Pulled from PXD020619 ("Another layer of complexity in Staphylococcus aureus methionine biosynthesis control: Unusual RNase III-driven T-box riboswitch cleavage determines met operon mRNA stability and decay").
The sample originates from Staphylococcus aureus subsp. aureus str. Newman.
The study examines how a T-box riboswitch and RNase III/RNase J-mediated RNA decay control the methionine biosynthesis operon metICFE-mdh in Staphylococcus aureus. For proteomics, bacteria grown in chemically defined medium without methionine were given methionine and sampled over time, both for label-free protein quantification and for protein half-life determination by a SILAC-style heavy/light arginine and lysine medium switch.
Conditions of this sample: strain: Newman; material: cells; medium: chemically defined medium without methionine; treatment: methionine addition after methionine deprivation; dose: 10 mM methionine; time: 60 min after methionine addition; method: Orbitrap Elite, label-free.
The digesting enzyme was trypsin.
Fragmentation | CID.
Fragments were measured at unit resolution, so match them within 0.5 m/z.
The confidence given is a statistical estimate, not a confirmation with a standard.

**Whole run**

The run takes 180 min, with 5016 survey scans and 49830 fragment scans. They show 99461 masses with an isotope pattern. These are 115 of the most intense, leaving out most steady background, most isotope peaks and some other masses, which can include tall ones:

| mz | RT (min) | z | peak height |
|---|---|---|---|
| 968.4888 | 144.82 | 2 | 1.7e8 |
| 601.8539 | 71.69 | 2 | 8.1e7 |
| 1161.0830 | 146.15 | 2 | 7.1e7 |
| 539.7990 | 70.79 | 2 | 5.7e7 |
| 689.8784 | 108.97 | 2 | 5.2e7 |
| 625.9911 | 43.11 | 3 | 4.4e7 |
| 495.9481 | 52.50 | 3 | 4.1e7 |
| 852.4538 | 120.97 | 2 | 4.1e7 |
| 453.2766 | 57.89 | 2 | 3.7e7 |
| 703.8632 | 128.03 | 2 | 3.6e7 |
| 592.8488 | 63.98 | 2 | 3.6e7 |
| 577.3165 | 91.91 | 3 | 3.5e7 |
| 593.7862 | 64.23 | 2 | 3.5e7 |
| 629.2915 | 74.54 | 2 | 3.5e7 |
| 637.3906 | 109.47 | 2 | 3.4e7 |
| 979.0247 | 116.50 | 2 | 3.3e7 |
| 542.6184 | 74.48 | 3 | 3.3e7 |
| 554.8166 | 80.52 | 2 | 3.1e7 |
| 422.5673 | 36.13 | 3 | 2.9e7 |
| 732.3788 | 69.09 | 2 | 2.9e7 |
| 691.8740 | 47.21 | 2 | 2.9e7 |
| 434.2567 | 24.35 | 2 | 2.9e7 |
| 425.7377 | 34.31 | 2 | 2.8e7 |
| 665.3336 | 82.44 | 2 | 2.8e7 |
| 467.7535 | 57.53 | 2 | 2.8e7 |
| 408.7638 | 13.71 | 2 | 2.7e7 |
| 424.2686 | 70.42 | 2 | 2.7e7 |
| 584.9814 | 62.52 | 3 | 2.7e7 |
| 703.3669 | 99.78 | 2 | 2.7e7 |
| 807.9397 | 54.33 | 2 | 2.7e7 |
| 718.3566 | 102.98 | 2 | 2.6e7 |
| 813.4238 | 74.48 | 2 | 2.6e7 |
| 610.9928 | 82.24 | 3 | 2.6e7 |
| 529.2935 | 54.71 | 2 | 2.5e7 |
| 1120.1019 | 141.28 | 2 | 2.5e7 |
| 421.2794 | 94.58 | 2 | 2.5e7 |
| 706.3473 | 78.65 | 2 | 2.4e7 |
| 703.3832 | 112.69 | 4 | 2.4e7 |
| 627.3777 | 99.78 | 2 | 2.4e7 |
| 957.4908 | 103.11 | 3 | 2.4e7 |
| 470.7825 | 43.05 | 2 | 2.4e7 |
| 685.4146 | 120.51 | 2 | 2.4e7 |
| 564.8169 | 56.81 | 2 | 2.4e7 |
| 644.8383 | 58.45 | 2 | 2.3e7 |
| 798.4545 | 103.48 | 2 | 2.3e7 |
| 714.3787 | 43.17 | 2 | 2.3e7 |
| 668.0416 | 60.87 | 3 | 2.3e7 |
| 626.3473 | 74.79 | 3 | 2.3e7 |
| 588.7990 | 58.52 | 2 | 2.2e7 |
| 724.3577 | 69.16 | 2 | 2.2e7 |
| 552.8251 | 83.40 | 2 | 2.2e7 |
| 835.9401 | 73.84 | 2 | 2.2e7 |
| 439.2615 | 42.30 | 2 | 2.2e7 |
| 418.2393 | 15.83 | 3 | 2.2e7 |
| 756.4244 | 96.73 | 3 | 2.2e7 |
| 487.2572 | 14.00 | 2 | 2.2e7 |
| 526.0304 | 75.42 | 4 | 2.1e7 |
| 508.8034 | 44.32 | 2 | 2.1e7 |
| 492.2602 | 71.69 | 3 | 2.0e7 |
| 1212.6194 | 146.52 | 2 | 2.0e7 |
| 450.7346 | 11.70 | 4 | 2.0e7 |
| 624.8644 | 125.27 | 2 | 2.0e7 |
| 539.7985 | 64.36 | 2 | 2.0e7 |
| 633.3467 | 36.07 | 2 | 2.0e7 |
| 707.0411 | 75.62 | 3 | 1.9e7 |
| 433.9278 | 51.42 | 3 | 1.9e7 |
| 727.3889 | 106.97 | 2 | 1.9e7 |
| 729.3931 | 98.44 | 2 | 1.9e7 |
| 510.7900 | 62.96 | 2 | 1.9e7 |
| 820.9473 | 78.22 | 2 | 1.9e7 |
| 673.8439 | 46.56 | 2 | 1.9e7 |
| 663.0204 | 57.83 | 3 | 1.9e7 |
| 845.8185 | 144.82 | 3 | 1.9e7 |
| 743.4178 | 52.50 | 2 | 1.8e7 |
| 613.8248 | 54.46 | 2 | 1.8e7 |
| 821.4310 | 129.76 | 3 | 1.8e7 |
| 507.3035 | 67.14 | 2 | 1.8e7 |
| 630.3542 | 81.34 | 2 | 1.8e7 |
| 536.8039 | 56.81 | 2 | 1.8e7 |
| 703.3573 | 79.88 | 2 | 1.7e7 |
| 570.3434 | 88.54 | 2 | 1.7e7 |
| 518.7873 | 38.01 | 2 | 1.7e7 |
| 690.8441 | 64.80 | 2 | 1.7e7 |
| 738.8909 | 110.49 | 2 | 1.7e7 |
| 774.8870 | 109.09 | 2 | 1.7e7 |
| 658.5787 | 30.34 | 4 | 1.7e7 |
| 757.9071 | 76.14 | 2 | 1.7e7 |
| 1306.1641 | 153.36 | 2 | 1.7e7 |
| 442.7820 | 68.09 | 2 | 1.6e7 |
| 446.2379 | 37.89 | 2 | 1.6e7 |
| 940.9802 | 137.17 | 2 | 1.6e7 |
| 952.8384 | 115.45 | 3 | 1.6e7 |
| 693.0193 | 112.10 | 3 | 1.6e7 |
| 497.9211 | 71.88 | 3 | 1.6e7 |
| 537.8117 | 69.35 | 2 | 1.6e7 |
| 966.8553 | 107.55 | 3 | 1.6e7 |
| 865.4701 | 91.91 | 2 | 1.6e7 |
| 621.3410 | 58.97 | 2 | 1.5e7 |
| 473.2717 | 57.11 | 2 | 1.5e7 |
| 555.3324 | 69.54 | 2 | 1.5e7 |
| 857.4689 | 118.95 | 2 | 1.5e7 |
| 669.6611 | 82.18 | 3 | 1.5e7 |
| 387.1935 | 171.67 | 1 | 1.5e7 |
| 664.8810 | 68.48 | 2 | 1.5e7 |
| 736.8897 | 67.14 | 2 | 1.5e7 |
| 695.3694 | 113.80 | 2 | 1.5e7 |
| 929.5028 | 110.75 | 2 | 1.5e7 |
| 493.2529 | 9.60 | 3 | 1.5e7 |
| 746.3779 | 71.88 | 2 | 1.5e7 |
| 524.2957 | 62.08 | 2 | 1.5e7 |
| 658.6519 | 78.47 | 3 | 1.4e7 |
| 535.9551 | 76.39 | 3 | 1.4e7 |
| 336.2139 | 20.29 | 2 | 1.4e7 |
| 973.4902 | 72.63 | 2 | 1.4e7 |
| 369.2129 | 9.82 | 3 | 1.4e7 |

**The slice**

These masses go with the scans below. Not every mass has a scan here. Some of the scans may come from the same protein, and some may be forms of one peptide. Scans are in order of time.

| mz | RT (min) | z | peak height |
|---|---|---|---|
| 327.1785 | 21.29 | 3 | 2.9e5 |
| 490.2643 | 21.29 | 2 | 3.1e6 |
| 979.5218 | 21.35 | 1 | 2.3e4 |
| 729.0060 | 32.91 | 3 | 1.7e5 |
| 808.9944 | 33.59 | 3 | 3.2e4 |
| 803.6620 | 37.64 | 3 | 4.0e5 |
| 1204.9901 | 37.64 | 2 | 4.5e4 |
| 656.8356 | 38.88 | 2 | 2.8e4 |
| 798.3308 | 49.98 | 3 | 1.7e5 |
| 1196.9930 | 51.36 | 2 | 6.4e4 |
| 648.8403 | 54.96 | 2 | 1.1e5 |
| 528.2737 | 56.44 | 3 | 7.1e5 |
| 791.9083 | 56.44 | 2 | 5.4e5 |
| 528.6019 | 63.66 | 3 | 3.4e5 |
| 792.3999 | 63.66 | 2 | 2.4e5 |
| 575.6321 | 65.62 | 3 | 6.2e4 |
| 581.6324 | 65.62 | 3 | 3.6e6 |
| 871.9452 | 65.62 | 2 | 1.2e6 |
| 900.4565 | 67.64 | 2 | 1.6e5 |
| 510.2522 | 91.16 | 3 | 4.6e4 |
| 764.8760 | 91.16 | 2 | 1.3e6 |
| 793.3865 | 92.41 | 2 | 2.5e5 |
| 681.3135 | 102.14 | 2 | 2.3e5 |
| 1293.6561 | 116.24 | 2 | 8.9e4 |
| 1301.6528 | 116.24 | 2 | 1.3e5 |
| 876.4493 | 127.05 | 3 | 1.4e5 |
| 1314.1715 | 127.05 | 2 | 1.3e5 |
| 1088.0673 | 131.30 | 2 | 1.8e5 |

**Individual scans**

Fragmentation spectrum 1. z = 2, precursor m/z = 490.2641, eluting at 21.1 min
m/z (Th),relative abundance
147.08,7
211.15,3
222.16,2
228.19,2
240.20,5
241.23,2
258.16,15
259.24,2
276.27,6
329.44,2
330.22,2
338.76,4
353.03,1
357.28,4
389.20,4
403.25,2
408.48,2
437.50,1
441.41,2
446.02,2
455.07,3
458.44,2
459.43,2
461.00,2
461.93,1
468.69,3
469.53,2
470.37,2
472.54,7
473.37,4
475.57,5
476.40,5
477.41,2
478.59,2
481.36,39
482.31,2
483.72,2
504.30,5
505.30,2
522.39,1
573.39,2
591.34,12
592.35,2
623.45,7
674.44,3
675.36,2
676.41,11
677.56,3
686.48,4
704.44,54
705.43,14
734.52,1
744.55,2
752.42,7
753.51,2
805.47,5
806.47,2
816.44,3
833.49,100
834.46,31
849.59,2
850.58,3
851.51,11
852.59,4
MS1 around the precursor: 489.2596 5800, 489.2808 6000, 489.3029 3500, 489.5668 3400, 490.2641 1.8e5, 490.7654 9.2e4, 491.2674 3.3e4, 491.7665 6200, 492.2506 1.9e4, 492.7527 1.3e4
Fragment annotation: b7 = 833.49 | b6 = 704.44 | parent-H2O++ = 481.36 | b7 M+1 = 834.46 | y2-H2O = 258.16 | b6 M+1 = 705.43 | b5 = 591.34 | a6 = 676.41 | y1 = 147.08 | y6 = 752.42 | y5 = 623.45 | y2 = 276.27 | b4 = 504.30 | a7 = 805.47 | b3 = 357.28 | y3 = 389.20 | b6-H2O = 686.48 | b2-NH3 = 211.15 | b7-NH3 = 816.44 | b5-H2O = 573.39 | y6 M+1 = 753.51 | b5 M+1 = 592.35 | b4 M+1 = 505.30
Candidates, best first:
  AREFSLEK (very high)

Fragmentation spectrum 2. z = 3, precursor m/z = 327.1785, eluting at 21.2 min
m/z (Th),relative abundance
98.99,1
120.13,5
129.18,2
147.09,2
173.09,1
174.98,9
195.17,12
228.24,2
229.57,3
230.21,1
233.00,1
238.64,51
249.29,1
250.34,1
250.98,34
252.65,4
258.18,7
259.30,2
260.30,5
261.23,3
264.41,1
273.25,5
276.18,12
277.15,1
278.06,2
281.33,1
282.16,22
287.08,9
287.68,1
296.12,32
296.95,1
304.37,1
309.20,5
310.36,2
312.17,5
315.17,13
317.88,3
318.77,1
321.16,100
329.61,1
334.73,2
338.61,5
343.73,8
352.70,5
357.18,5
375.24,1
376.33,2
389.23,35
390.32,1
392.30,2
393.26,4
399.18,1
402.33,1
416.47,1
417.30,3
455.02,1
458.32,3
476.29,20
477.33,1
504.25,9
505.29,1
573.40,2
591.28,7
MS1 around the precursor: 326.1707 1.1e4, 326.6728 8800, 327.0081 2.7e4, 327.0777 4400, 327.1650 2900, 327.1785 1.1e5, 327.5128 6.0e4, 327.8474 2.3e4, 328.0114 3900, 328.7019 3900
Same neutral mass as scan 1, at another charge and at about the same time. Shared peaks include that scan's b3, b4, b5, y2 and y3.
Fragment annotation: parent-H2O+++ = 321.16 | y4++ = 238.64 | y3 = 389.23 | b5++ = 296.12 | y4 = 476.29 | y2 = 276.18 | y3++ = 195.17 | b4 = 504.25 | b5-H2O++ = 287.08 | b5 = 591.28 | y2-H2O = 258.18 | imm. F = 120.13 | b3 = 357.18 | b6++ = 352.70 | y5++ = 312.17 | b4++ = 252.65 | b7++ = 417.30 | b2 = 228.24 | y3 M+1 = 390.32 | y4 M+1 = 477.33 | b4 M+1 = 505.29
Candidates, best first:
  AREFSLEK (very high)

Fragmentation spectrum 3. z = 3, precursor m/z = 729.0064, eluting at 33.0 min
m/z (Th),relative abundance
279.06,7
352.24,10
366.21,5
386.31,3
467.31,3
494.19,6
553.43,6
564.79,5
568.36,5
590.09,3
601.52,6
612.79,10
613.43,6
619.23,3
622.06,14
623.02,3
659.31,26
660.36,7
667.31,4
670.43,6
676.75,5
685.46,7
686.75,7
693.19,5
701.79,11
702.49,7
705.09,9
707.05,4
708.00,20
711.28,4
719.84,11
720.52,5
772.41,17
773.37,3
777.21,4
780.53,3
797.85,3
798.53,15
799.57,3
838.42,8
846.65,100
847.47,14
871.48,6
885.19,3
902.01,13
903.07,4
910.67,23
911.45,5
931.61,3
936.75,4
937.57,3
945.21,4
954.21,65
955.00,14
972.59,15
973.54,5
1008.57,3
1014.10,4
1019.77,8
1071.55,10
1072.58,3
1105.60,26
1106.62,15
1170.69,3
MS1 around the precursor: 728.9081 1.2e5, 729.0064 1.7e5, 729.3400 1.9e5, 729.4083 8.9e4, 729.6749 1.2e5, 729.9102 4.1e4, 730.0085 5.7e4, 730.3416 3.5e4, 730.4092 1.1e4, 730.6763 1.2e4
Fragment annotation: y14++ = 846.65 | y16++ = 954.21 | y15++ = 910.67 | y11++ = 705.09 | y17++ = 1019.77 | b2 = 279.06 | b4 = 494.19 | b3 = 366.21 | b7 = 777.21 | y13++ = 797.85 | y9++ = 590.09
Candidates, best first:
  M(ox)MSQPADTEEGRIEQYKR (moderate)
  MM(ox)SQPADTEEGRIEQYKR (very low)
Positional isomers that this scan does not fully resolve.

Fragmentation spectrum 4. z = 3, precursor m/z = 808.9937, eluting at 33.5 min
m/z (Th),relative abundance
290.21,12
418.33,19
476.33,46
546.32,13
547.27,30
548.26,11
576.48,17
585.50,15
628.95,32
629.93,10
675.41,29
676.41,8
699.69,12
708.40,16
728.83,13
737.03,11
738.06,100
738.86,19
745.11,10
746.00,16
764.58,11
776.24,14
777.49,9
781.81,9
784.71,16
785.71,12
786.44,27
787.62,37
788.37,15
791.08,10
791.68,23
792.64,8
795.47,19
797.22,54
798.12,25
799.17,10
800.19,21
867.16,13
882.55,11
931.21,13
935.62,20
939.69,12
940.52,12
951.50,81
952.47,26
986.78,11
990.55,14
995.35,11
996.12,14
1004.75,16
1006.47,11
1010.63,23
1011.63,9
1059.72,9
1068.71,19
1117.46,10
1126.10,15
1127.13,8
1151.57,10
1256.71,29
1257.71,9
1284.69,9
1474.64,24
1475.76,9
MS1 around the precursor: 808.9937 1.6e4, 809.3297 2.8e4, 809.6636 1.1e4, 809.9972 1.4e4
Fragment annotation: b13++ = 738.06 | y7 = 951.50 | y7++ = 476.33 | b12++ = 628.95 | y4 = 547.27 | y5 = 675.41 | b12 = 1256.71 | y6-H2O = 786.44 | y7 M+1 = 952.47 | b13 = 1474.64 | b10 = 1010.63 | y15-H2O++ = 935.62 | b8 = 795.47 | y3 = 418.33 | b18++ = 1068.71 | y10++ = 708.40 | y8++ = 585.50 | b19++ = 1126.10 | b15-H2O++ = 867.16 | y2 = 290.21 | b9 = 882.55 | y4 M+1 = 548.26 | y8-H2O = 1151.57 | b13 M+1 = 1475.76 | b10 M+1 = 1011.63 | b18-H2O++ = 1059.72 | b12 M+1 = 1257.71 | y9 = 1284.69 | y5 M+1 = 676.41
Candidates, best first:
  IGETHEGASQMDW(diox)M(ox)EQEQDR (high)

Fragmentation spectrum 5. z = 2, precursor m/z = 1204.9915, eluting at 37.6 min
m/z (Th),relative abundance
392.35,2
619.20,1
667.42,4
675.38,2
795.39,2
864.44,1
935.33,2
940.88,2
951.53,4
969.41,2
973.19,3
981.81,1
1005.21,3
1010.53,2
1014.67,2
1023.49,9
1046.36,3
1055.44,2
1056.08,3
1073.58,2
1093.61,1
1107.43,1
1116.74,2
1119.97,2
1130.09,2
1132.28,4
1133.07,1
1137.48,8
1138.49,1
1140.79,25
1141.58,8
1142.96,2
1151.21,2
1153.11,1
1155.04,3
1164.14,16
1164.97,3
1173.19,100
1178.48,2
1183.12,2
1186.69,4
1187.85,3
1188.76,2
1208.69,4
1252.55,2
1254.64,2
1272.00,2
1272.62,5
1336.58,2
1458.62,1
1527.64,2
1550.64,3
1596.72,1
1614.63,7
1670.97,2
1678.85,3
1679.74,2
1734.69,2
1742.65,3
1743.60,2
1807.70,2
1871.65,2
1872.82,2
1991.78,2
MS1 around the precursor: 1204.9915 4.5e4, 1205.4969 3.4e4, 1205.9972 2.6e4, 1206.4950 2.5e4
Against scan 4, the neutral mass is about 15.99 Da lighter. The peaks in common include scan 4's b8, b10, y5 and y7. Shifted by that mass: that scan's b13 to 1458.62.
Fragment annotation: b11-NH3 = 1140.79 | y8 = 1137.48 | y12 = 1614.63 | b12 = 1272.62 | y7 = 951.53 | b6 = 667.42 | y16++ = 1005.21 | y14 = 1742.65 | y18++ = 1119.97 | y5 = 675.38 | y15 = 1871.65 | b8 = 795.39 | y17++ = 1055.44 | y9 = 1252.55 | b10 = 1010.53 | y14 M+1 = 1743.60 | b15 = 1734.69 | y15 M+1 = 1872.82 | b13 = 1458.62 | y8 M+1 = 1138.49
Candidates, best first:
  IGETHEGASQM(ox)DWM(ox)EQEQDR (very high)

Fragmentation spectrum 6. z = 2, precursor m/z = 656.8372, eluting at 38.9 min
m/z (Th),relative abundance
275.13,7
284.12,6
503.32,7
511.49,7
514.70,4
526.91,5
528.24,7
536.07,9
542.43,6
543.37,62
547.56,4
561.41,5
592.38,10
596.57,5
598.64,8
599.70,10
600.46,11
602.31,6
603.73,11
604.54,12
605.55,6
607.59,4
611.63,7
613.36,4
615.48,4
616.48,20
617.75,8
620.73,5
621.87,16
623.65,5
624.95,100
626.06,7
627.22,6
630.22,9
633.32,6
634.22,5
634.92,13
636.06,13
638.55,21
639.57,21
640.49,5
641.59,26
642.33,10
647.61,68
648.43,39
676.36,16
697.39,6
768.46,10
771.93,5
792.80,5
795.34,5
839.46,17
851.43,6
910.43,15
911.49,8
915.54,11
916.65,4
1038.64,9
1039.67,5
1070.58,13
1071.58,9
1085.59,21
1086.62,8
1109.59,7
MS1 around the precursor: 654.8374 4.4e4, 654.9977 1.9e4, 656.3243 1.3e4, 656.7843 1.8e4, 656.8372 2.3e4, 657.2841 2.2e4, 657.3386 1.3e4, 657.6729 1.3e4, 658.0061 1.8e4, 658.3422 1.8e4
Fragment annotation: parent-H2O++ = 647.61 | y10++ = 543.37 | y10 = 1085.59 | b6 = 616.48 | y8 = 915.54 | y7 = 768.46 | b9 = 1038.64 | y10 M+1 = 1086.62 | b10 = 1109.59 | y5 = 503.32 | b5-NH3 = 528.24 | y3 = 275.13 | y6 = 697.39 | b9 M+1 = 1039.67 | y8 M+1 = 916.65
Candidates, best first:
  NIGIM(ox)AH(cam)IDAGK (high)

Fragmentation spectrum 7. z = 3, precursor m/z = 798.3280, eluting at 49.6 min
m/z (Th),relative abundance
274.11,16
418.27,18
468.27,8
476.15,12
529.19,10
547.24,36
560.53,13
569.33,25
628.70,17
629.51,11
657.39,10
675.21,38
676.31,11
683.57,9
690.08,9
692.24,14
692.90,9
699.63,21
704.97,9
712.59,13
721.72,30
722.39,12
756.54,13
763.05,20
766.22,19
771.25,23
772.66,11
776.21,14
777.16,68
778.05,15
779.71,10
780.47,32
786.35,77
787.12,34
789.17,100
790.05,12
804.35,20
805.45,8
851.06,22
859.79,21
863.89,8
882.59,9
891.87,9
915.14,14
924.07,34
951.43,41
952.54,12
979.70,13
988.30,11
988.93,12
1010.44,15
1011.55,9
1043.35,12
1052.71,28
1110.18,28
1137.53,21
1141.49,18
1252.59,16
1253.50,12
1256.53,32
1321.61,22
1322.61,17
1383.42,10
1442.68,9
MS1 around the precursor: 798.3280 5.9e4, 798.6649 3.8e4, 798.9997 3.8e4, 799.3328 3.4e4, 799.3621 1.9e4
Compared with scan 5, the neutral mass is about 16.01 Da lighter. The peaks in common include scan 5's b10, y5, y7, y8 and y9. Moved by the same mass: that scan's b12 to 1256.53, b13 to 1442.68.
Fragment annotation: b14-H2O++ or y6-H2O = 786.35 | y7 = 951.43 | y5 = 675.21 | y4 = 547.24 | b16++ = 924.07 | b12 = 1256.53 | b13++ = 721.72 | b18++ = 1052.71 | b19++ = 1110.18 | y8++ = 569.33 | b15-H2O++ = 851.06 | b15++ = 859.79 | y8 = 1137.53 | y6 = 804.35 | b11 = 1141.49 | y3 = 418.27 | b12++ = 628.70 | y9 = 1252.59 | y4++ = 274.11 | b10 = 1010.44 | y10++ = 692.24 | y11++ = 756.54 | y7 M+1 = 952.54 | y9 M+1 = 1253.50 | y5 M+1 = 676.31 | y10 = 1383.42 | b10 M+1 = 1011.55 | b13 = 1442.68 | y6 M+1 = 805.45 | y14++ = 863.89
Candidates, best first:
  IGETHEGASQMDWM(ox)EQEQDR (very high)

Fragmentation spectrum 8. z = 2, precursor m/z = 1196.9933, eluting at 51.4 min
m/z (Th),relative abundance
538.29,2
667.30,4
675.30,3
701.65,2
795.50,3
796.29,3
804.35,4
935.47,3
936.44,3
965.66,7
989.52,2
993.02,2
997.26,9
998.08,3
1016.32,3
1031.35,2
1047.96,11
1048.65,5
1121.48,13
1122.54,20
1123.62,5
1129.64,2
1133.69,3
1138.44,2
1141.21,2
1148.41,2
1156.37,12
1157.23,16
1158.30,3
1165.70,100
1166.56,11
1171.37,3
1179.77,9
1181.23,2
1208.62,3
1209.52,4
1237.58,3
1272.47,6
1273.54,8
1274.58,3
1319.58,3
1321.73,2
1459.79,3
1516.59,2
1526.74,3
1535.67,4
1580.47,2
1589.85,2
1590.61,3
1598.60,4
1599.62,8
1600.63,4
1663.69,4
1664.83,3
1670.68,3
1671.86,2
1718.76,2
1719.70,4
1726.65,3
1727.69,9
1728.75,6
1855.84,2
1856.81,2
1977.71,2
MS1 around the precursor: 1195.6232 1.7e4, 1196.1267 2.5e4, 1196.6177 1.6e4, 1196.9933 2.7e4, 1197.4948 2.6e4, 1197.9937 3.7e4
Compared with scan 5, the neutral mass is about 16.00 Da lighter. Recurring here: scan 5's b6, b12 and y5. Moved by the same mass: that scan's b15 to 1718.76, y7 to 935.47, y8 to 1121.48, y12 to 1598.60, y14 to 1726.65.
Fragment annotation: y8 = 1121.48 | y16++ = 997.26 | b12 = 1272.47 | y6 = 804.35 | y12 = 1598.60 | b6 = 667.30 | y5 = 675.30 | y14 = 1726.65 | y7 = 935.47 | y15 = 1855.84 | b5 = 538.29 | y15 M+1 = 1856.81 | b15 = 1718.76
Candidates, best first:
  IGETHEGASQM(ox)DWMEQEQDR (high)

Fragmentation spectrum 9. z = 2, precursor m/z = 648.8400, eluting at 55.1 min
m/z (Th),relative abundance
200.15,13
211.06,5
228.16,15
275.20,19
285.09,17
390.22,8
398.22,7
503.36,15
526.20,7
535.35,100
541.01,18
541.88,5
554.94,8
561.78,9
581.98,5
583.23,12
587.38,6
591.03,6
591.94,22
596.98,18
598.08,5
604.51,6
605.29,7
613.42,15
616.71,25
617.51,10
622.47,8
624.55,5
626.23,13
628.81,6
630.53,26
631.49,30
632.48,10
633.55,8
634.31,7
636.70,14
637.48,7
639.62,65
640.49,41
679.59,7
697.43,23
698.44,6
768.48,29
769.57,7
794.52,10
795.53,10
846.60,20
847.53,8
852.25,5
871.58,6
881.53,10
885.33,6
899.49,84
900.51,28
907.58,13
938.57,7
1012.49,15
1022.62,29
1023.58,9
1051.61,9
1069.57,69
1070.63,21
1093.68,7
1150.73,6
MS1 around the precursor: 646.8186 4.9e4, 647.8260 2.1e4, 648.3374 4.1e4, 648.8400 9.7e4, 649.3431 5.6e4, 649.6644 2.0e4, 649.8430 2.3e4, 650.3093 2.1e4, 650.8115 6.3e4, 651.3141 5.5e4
Compared with scan 6, this peptide measures about 15.99 Da lighter. Shared peaks include that scan's y3, y5, y6 and y7. Moved by the same mass, divided by the ion's charge: scan 6's b9 to 1022.62, b10 to 1093.68, y8 to 899.49, y10 to 1069.57, y10++ to 535.35.
Fragment annotation: y10++ = 535.35 | y8 = 899.49 | y10 = 1069.57 | parent-H2O++ = 639.62 | b9 = 1022.62 | y7 = 768.48 | y8 M+1 = 900.51 | y6 = 697.43 | y11++ = 591.94 | y10 M+1 = 1070.63 | y3 = 275.20 | b3 = 285.09 | b2 = 228.16 | y5 = 503.36 | y9 = 1012.49 | b8 = 907.58 | a2 = 200.15 | b7 = 794.52 | y8-H2O = 881.53 | y10-H2O = 1051.61 | b9 M+1 = 1023.58 | y4 = 390.22 | b4 = 398.22 | y7 M+1 = 769.57 | b10 = 1093.68 | b11 = 1150.73 | y6 M+1 = 698.44 | b2-NH3 = 211.06
Candidates, best first:
  NIGIMAH(cam)IDAGK (moderate)

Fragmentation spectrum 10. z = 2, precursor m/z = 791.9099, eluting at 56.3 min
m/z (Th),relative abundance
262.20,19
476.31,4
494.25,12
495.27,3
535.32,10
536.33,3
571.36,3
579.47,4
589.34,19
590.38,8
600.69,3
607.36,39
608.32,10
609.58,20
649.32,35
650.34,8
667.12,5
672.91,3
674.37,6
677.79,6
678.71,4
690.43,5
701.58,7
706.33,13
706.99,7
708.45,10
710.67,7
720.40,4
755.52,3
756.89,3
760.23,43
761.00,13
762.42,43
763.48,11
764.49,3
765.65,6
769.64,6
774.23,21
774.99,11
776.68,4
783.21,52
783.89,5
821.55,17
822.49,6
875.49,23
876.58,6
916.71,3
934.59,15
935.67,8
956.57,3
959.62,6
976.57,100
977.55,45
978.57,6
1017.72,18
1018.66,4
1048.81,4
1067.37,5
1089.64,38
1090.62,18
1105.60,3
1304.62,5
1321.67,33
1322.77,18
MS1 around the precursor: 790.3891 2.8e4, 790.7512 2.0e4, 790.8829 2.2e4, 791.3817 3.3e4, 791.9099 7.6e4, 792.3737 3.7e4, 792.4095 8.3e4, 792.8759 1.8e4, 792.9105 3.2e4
Fragment annotation: y9 = 976.57 | parent-H2O++ = 783.21 | y9 M+1 = 977.55 | y7 = 762.42 | b5 = 607.36 | y10 = 1089.64 | y6 = 649.32 | b12 = 1321.67 | y8 = 875.49 | y11++ = 609.58 | b5-H2O = 589.34 | y2 = 262.20 | b12 M+1 = 1322.77 | y10 M+1 = 1090.62 | b7 = 821.55 | b8 = 934.59 | b4 = 494.25 | y7 M+1 = 763.48 | b6 = 708.45 | y5 = 535.32 | b5 M+1 = 608.32 | y6 M+1 = 650.34 | b8 M+1 = 935.67 | y13++ = 710.67 | y8 M+1 = 876.58 | b7 M+1 = 822.49 | y9-NH3 = 959.62 | y12++ = 667.12 | b6-H2O = 690.43 | b12-NH3 = 1304.62 | a5 = 579.47 | b4-H2O = 476.31 | y5 M+1 = 536.33 | b10 = 1105.60 | b4 M+1 = 495.27 | b8-H2O = 916.71
Candidates, best first:
  YSDKITLLNGTDSR (very high)

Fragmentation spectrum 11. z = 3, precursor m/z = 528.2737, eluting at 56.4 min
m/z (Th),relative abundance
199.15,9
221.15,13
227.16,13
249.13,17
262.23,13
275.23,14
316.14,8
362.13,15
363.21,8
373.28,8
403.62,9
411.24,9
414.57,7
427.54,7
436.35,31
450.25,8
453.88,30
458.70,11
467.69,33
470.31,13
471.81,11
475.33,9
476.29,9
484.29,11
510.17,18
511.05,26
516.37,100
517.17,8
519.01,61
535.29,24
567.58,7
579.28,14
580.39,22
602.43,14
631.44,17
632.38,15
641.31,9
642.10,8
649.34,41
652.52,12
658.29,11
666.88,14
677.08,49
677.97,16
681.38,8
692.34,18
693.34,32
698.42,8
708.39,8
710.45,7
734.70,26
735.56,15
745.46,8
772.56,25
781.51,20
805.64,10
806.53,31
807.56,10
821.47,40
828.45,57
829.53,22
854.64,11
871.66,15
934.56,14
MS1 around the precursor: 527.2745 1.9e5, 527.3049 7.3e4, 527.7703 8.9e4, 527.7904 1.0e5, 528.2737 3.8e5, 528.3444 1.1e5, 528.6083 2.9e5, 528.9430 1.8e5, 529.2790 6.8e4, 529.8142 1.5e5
Same neutral mass as scan 10, at another charge and at about the same time. The peaks in common include that scan's b6, b7, b8, y2, y5, y6, y12++ and y13++.
Fragment annotation: y6 = 649.34 | b7 = 821.47 | b8++ = 467.69 | y5 = 535.29 | b8 = 934.56 | y12++ = 666.88 | y2 = 262.23 | b7++ = 411.24 | b6 = 708.39 | y13++ = 710.45
Candidates, best first:
  YSDKITLLNGTDSR (very high)

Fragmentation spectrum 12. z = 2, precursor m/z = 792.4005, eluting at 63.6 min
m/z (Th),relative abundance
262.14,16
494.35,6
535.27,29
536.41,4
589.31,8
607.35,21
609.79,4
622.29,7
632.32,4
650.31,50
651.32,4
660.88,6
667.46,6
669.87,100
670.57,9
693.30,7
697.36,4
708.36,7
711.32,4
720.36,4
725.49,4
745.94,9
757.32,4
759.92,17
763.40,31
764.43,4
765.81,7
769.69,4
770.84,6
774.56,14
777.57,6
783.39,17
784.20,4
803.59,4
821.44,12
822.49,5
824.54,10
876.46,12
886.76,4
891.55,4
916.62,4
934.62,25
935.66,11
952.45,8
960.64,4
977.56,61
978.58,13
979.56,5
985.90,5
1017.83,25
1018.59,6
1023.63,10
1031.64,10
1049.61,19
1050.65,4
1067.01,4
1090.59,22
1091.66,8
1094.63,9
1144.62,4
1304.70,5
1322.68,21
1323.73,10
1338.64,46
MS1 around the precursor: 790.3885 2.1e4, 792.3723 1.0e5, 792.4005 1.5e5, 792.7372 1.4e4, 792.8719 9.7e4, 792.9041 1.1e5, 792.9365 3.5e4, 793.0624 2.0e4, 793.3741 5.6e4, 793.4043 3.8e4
Compared with scan 10, the neutral mass is about 0.98 Da heavier. Shared peaks include that scan's b5, b6, b7, b8, y2, y5, y11++ and y12++.
Fragment annotation: y9 = 977.56 | y6 = 650.31 | y7 = 763.40 | y5 = 535.27 | b8 = 934.62 | y10 = 1090.59 | b12 = 1322.68 | b5 = 607.35 | b9 = 1049.61 | parent-H2O++ = 783.39 | y2 = 262.14 | y9 M+1 = 978.58 | b7 = 821.44 | y8 = 876.46 | b8 M+1 = 935.66 | b9-H2O = 1031.64 | b12 M+1 = 1323.73 | b5-H2O = 589.31 | y10 M+1 = 1091.66 | b6 = 708.36 | b4 = 494.35 | y12++ = 667.46 | b12-H2O = 1304.70 | b7 M+1 = 822.49 | b7-H2O = 803.59 | y6 M+1 = 651.32 | y7 M+1 = 764.43 | y6-H2O = 632.32 | b9 M+1 = 1050.65 | y5 M+1 = 536.41 | y11++ = 609.79 | b8-H2O = 916.62
Candidates, best first:
  YSDKITLLN(deam)GTDSR (very high)

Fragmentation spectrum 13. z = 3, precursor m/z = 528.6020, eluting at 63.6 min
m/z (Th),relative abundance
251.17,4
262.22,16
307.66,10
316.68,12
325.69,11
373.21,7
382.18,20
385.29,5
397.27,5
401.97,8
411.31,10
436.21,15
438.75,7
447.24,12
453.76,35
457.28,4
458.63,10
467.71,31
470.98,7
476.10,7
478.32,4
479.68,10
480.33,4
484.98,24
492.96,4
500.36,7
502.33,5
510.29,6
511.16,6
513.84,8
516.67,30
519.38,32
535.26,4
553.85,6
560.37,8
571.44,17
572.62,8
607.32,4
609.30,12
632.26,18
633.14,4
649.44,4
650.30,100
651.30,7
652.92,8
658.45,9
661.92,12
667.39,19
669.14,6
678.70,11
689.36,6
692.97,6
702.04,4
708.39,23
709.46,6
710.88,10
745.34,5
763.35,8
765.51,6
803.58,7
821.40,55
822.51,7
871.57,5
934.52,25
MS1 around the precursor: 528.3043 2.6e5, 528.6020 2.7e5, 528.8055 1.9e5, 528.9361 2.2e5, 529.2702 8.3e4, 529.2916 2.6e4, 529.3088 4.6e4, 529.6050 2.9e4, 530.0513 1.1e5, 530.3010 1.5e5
Same neutral mass as scan 12, in a different charge state and at about the same time. The peaks in common include scan 12's b6, b7, b8, y2, y5, y6, y7 and y12++.
Fragment annotation: y6 = 650.30 | b7 = 821.40 | b8++ = 467.71 | b8 = 934.52 | b6 = 708.39 | y7++ = 382.18 | y12++ = 667.39 | y6-H2O = 632.26 | y2 = 262.22 | b12++ = 661.92 | y6++ = 325.69 | y13++ = 710.88 | b7++ = 411.31 | y12-H2O++ = 658.45 | b12-H2O++ = 652.92 | y7 = 763.35 | y6 M+1 = 651.30 | y8++ = 438.75 | b7 M+1 = 822.51 | b10++ = 553.85 | b6 M+1 = 709.46 | y7-H2O = 745.34 | y4 = 478.32 | b5 = 607.32 | y6-H2O M+1 = 633.14 | y5 = 535.26 | b2 = 251.17
Candidates, best first:
  YSDKITLLN(deam)GTDSR (very high)

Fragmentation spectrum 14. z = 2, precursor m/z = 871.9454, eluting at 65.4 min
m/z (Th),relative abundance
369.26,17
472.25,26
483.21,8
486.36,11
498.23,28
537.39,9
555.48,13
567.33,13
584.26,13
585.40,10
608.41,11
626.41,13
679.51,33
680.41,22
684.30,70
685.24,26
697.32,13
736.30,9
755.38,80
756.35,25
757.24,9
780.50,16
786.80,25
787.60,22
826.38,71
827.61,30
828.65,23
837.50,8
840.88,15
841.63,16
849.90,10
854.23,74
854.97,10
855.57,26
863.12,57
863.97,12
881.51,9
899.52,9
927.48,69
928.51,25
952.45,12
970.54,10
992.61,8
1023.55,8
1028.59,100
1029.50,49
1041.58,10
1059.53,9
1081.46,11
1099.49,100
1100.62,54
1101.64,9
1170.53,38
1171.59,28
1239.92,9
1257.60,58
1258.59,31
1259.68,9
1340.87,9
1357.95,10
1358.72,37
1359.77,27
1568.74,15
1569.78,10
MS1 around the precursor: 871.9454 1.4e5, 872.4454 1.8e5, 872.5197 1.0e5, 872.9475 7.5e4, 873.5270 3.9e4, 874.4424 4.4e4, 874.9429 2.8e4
Fragment annotation: y10 = 1099.49 | y9 = 1028.59 | y6 = 755.38 | y7 = 826.38 | y5 = 684.30 | y8 = 927.48 | y12 = 1257.60 | parent-H2O++ = 863.12 | y10 M+1 = 1100.62 | y9 M+1 = 1029.50 | y11 = 1170.53 | y13 = 1358.72 | y12 M+1 = 1258.59 | y11 M+1 = 1171.59 | y4 = 498.23 | y13 M+1 = 1359.77 | y5 M+1 = 685.24 | y6 M+1 = 756.35 | y15++ = 786.80 | y8 M+1 = 928.51 | y3 = 369.26 | b16 = 1568.74 | b8-H2O = 697.32 | b7-H2O = 626.41 | b5 = 486.36 | b12-H2O = 1041.58 | b11-H2O = 970.54 | b16 M+1 = 1569.78 | b10-H2O = 899.52 | b12 = 1059.53 | y14++ = 736.30
Candidates, best first:
  GITITSAATTAAWEGHR (very high)

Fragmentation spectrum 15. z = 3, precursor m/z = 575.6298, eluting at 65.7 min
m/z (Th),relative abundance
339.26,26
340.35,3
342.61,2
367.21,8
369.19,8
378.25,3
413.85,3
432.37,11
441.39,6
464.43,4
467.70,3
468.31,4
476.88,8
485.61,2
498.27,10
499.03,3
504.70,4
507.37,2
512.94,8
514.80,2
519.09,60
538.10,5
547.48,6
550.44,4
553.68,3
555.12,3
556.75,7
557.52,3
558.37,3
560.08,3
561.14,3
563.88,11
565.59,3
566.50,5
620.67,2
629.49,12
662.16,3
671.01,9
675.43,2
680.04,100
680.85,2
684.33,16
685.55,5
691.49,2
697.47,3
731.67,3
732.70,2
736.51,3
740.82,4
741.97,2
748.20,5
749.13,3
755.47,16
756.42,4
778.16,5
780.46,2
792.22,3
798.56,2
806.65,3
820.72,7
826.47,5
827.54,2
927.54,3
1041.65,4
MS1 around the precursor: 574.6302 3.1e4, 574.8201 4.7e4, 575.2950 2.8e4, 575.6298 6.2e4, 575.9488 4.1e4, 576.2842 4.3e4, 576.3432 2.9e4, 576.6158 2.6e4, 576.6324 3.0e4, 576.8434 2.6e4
Compared with scan 14, this peptide measures about 18.01 Da lighter. The peaks in common include that scan's y3, y4, y5, y6, y7, y8 and y14++. Moved by the same mass: that scan's b5 to 468.31, b12 to 1041.65.
Fragment annotation: y13++ = 680.04 | y15+++ = 519.09 | a4 = 339.26 | y6 = 755.47 | y5 = 684.33 | y12++ = 629.49 | y4 = 498.27 | y13-H2O++ = 671.01 | b11-H2O++ = 476.88 | y3 = 369.19 | b4 = 367.21 | y7 = 826.47 | y6 M+1 = 756.42 | b5 = 468.31 | y8++ = 464.43 | b12 = 1041.65 | y8 = 927.54 | y14++ = 736.51 | b8 = 697.47 | y7 M+1 = 827.54 | b9 = 798.56 | y9++ = 514.80 | b9-H2O = 780.46
Candidates, best first:
  GIT(-h2o)ITSAATTAAWEGHR (moderate)
  GITIT(-h2o)SAATTAAWEGHR (very low)
Positional isomers that this scan does not fully resolve.

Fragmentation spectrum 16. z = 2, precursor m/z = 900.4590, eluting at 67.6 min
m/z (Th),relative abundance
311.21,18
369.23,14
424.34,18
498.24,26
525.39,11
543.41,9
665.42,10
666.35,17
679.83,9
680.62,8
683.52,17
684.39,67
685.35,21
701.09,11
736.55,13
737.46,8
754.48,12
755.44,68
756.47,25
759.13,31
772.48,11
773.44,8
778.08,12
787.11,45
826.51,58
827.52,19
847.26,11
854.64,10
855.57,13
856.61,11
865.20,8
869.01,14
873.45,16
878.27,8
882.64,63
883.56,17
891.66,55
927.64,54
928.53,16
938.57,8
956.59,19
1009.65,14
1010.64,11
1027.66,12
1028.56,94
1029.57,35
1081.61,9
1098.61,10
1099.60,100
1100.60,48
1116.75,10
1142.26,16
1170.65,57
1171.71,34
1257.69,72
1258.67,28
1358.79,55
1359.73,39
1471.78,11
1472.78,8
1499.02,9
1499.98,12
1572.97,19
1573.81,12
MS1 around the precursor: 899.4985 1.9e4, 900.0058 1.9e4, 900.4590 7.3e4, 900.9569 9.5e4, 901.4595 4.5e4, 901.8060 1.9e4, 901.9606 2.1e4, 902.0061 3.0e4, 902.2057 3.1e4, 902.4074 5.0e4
Fragment annotation: y10 = 1099.60 | y9 = 1028.56 | y12 = 1257.69 | y6 = 755.44 | y5 = 684.39 | y7 = 826.51 | y11 = 1170.65 | y13 = 1358.79 | parent-H2O++ = 891.66 | y8 = 927.64 | y10 M+1 = 1100.60 | y15++ = 787.11 | y13 M+1 = 1359.73 | y9 M+1 = 1029.57 | y11 M+1 = 1171.71 | y12 M+1 = 1258.67 | y4 = 498.24 | y6 M+1 = 756.47 | y5 M+1 = 685.35 | b10-H2O = 956.59 | y7 M+1 = 827.52 | y15 = 1572.97 | b3-H2O = 311.21 | b4-H2O = 424.34 | b7-H2O = 683.52 | y5-H2O = 666.35 | b9 = 873.45 | y8 M+1 = 928.53 | y3 = 369.23 | y14++ = 736.55 | b9-H2O = 855.57 | y15 M+1 = 1573.81 | y15-H2O++ = 778.08 | b8-H2O = 754.48 | b11-H2O = 1027.66 | b8 = 772.48 | y14 = 1471.78 | b5-H2O = 525.39 | b12-H2O = 1098.61 | b12 = 1116.75 | y10-H2O = 1081.61 | y13++ = 679.83 | b5 = 543.41 | y14 M+1 = 1472.78
Candidates, best first:
  (cam)-GITITSAATTAAWEGHR (low)

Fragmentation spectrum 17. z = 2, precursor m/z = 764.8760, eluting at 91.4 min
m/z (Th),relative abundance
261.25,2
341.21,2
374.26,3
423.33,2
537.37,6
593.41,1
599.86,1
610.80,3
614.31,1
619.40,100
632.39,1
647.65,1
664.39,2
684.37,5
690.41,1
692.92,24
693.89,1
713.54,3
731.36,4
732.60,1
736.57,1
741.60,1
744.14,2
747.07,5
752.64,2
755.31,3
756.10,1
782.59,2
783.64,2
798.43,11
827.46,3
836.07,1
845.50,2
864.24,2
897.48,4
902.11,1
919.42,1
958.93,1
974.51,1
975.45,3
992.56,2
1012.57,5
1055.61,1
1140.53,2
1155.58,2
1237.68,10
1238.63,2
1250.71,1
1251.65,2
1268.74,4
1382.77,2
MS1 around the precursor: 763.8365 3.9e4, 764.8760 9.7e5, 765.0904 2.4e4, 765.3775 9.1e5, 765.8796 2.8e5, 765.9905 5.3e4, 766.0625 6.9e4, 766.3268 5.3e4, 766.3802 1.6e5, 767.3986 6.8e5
Fragment annotation: y10++ = 619.40 | y11++ = 692.92 | y6 = 798.43 | y10 = 1237.68 | y4 = 537.37 | y5 = 684.37 | y8 = 1012.57 | b7 = 731.36 | b11 = 1268.74 | y7 = 897.48 | b8-H2O = 827.46 | y3 = 374.26 | b9-NH3 = 975.45 | b9 = 992.56 | b12 = 1382.77 | y9 = 1140.53 | y2 = 261.25 | y10 M+1 = 1238.63 | b10 = 1155.58
Candidates, best first:
  GSFPQDVNFYINK (very high)

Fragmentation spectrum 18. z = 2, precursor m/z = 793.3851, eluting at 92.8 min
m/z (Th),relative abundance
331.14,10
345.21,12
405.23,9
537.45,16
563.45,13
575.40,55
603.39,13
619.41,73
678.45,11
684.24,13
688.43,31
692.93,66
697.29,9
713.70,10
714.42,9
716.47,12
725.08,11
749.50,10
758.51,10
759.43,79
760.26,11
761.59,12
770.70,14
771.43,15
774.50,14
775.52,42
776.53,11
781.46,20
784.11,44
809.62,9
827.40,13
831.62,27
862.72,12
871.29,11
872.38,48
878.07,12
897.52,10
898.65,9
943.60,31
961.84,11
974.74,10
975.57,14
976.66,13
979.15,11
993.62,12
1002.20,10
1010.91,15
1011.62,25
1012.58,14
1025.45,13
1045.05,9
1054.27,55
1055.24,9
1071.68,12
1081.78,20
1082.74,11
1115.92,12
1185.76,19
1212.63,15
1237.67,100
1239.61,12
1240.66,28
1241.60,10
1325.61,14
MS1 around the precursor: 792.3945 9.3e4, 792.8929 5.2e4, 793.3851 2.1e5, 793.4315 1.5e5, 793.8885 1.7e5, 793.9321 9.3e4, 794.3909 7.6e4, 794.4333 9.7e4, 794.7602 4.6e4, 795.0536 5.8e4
Fragment annotation: y10 = 1237.67 | y10++ = 619.41 | y11++ = 692.93 | parent-H2O++ = 784.11 | y6-NH3 = 781.46 | y4 = 537.45 | b10 = 1212.63 | b7-NH3 = 771.43 | b11 = 1325.61 | b3-H2O = 331.14 | y7 = 897.52
Candidates, best first:
  (cam)-GSFPQDVNFYINK (low)

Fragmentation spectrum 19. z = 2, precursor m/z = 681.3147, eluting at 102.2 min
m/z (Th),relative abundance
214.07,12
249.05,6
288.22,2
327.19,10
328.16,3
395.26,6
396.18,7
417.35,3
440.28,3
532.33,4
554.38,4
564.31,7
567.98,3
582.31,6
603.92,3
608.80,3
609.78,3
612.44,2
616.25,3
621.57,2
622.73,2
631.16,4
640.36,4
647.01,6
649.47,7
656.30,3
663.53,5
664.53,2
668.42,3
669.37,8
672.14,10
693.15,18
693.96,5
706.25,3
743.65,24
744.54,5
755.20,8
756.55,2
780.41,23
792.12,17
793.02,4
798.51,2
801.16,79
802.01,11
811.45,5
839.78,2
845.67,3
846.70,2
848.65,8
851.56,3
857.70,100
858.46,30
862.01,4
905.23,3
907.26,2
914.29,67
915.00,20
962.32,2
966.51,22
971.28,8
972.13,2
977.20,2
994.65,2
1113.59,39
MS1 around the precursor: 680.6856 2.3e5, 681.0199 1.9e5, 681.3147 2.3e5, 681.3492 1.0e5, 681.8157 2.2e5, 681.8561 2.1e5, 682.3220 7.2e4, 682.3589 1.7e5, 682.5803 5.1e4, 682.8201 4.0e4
Fragment annotation: y8 = 1113.59 | y6 = 780.41 | y7 = 966.51 | parent-H2O++ = 672.14 | b5 = 669.37 | b3 = 396.18 | b4 = 582.31 | b2 = 249.05 | y3 = 417.35 | y2 = 288.22
Candidates, best first:
  TM(ox)FWSEFEIR (very high)

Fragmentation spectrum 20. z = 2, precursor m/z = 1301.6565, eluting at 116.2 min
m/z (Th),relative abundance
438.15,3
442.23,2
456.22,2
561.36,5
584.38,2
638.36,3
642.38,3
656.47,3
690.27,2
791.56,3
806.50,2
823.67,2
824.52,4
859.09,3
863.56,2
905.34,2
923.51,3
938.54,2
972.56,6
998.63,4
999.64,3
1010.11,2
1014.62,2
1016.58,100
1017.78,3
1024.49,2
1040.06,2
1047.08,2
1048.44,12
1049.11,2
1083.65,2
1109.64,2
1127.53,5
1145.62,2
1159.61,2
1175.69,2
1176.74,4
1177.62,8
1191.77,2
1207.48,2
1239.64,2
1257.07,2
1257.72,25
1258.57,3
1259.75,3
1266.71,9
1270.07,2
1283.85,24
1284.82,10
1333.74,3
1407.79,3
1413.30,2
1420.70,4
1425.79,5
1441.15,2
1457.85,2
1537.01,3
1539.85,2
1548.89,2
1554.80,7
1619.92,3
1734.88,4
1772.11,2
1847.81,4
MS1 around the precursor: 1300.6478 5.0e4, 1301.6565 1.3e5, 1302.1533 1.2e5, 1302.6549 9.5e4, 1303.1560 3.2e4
Fragment annotation: none
Candidates, best first: unassigned

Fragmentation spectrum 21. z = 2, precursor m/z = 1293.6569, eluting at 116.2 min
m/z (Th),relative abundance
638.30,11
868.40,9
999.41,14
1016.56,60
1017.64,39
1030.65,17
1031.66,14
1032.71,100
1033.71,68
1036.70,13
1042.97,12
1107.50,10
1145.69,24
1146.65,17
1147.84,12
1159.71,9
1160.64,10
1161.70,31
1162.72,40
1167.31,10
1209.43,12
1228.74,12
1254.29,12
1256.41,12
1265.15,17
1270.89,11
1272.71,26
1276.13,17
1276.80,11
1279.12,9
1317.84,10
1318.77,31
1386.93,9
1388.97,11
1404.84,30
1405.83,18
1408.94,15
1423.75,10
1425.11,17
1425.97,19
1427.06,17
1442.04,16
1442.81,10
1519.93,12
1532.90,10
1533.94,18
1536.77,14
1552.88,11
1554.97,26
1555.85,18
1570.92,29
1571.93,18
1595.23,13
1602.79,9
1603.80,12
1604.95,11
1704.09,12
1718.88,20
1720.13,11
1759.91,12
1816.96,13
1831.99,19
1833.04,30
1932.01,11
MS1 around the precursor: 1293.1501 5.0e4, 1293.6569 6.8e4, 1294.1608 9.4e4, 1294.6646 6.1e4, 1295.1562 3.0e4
Fragment annotation: y8 = 1032.71 | y8 M+1 = 1033.71 | y18++ = 1016.56 | y9 = 1161.70 | y12 = 1404.84 | b16 = 1554.97 | y15 = 1718.88 | y16 = 1831.99 | b15 = 1425.97 | b16 M+1 = 1555.85 | y12 M+1 = 1405.83 | b15 M+1 = 1427.06 | b15-NH3 = 1408.94 | b11-H2O = 1036.70 | y14 = 1603.80 | y14 M+1 = 1604.95 | y13 = 1532.90 | y11 = 1317.84
Candidates, best first:
  VLDGAVTVLDAQSGVEPQTETVW(ox)R (very low)
  VLDGAVTVLDAQSGVEP(ox)QTETVWR (very low)
Positional isomers that this scan does not fully resolve.

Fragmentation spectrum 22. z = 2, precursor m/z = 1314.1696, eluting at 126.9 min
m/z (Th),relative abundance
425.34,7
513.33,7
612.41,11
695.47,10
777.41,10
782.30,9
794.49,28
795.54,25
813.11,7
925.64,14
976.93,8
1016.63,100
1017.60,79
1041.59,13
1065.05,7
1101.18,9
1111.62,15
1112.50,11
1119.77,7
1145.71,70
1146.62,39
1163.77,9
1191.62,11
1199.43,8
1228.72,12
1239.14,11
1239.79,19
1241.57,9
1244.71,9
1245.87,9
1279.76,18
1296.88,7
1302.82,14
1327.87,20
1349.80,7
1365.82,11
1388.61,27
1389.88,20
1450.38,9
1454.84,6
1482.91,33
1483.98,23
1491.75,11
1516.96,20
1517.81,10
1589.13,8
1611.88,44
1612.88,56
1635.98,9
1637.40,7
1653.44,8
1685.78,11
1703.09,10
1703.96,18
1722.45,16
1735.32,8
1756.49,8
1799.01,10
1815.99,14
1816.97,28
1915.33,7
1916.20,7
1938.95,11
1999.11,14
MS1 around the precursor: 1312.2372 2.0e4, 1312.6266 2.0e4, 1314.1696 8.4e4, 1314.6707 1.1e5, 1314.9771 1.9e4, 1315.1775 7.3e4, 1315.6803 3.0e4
Fragment annotation: y8 = 1016.63 | y8 M+1 = 1017.60 | y9 = 1145.71 | b16 = 1611.88 | y9 M+1 = 1146.62 | b15 = 1482.91 | b8-H2O = 794.49 | b15 M+1 = 1483.98 | y13 = 1516.96 | b12 = 1239.79 | b11 = 1111.62 | b9 = 925.64 | y16 = 1815.99 | y18-NH3 = 1999.11 | y15-NH3 = 1685.78 | b6 = 612.41 | b14-H2O = 1365.82 | b11 M+1 = 1112.50 | y16-NH3 = 1799.01 | y13 M+1 = 1517.81 | b7-H2O = 695.47 | y15 = 1703.09 | y10 = 1244.71 | b5 = 513.33 | b4-NH3 = 425.34 | a15 = 1454.84
Candidates, best first:
  (cam)-VLDGAVTVLDAQSGVEPQTETVWR (low)

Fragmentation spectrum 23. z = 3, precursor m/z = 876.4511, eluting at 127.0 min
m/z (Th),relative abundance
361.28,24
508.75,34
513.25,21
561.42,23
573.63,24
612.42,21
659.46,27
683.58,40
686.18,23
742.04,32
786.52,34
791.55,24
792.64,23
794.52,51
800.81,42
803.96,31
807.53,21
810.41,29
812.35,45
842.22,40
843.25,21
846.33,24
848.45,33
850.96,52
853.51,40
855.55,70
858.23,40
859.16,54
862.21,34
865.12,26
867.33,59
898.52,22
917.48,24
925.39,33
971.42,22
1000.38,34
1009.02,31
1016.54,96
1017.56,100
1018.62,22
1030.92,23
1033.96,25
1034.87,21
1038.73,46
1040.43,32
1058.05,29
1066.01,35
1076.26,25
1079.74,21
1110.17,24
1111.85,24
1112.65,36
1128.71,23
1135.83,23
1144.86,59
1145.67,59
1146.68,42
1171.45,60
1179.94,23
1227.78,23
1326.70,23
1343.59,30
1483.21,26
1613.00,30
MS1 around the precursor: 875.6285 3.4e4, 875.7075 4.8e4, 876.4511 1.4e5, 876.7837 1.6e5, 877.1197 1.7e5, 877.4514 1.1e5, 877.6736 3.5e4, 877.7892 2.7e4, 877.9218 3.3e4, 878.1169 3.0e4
Fragment annotation: y8 = 1016.54 | y9 = 1145.67 | y14++ = 794.52 | b8 = 812.35 | y9 M+1 = 1146.68 | b14-H2O++ = 683.58 | y8++ = 508.75 | b9 = 925.39 | b15++ = 742.04 | b10 = 1040.43 | y19++ = 1058.05 | b20++ = 1033.96 | y2 = 361.28 | y6 = 791.55 | y9++ = 573.63 | b11 = 1111.85 | b13 = 1326.70 | y4 = 561.42 | y22++ = 1179.94 | b6 = 612.42 | b5 = 513.25
Candidates, best first:
  (cam)-VLDGAVTVLDAQSGVEPQTETVWR (moderate)

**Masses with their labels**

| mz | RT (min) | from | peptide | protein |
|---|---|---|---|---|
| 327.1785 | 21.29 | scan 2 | AREFSLEK | fusA |
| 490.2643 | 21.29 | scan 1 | AREFSLEK | fusA |
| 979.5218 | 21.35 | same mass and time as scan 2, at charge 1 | AREFSLEK | fusA |
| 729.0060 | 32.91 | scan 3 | M(ox)MSQPADTEEGRIEQYKR (site uncertain) | SAV2581 |
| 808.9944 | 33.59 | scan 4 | IGETHEGASQMDW(diox)M(ox)EQEQDR | fusA |
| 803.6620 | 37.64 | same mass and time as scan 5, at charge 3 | IGETHEGASQM(ox)DWM(ox)EQEQDR | fusA |
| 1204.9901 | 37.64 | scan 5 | IGETHEGASQM(ox)DWM(ox)EQEQDR | fusA |
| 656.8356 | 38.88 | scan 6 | NIGIM(ox)AH(cam)IDAGK | fusA |
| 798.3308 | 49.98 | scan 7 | IGETHEGASQMDWM(ox)EQEQDR | fusA |
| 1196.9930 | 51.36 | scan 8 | IGETHEGASQM(ox)DWMEQEQDR | fusA |
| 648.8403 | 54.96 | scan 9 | NIGIMAH(cam)IDAGK (uncertain) | fusA, if the peptide is right |
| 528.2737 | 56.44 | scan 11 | YSDKITLLNGTDSR | SAV2581 |
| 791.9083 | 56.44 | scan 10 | YSDKITLLNGTDSR | SAV2581 |
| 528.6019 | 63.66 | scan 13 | YSDKITLLN(deam)GTDSR | SAV2581 |
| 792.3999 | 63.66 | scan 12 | YSDKITLLN(deam)GTDSR | SAV2581 |
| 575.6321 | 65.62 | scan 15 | GIT(-h2o)ITSAATTAAWEGHR (site uncertain) | fusA |
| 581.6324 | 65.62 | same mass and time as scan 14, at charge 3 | GITITSAATTAAWEGHR | fusA |
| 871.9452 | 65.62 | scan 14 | GITITSAATTAAWEGHR | fusA |
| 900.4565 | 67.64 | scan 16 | (cam)-GITITSAATTAAWEGHR (only a guess) | fusA, if the peptide is right |
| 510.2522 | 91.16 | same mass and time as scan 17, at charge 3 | GSFPQDVNFYINK | SAV2581 |
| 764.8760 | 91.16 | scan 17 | GSFPQDVNFYINK | SAV2581 |
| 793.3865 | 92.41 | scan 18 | (cam)-GSFPQDVNFYINK (only a guess) | SAV2581, if the peptide is right |
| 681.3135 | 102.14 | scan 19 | TM(ox)FWSEFEIR | SAV2581 |
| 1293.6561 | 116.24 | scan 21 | VLDGAVTVLDAQSGVEPQTETVW(ox)R (only a guess) | fusA, if the peptide is right |
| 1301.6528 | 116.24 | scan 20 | unknown | - |
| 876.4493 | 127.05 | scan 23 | (cam)-VLDGAVTVLDAQSGVEPQTETVWR (uncertain) | fusA, if the peptide is right |
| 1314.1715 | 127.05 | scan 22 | (cam)-VLDGAVTVLDAQSGVEPQTETVWR (only a guess) | fusA, if the peptide is right |
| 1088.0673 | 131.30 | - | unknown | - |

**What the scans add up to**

- Scans 1, 2, 4, 5, 6, 7, 8, 14 and 15: 4 peptides of Elongation factor G (fusA, P68790). These scans cover residues 2-9, 12-23 and 40-76 of its 693 residues. Scans 9, 16, 21, 22 and 23 may belong here too.
- Scans 3, 10, 11, 12, 13, 17 and 19: 4 peptides of Uncharacterized hydrolase SAV2581 (SAV2581, Q99R57). These scans cover residues 176-203 and 218-244 of its 276 residues. Scan 18 may belong here too.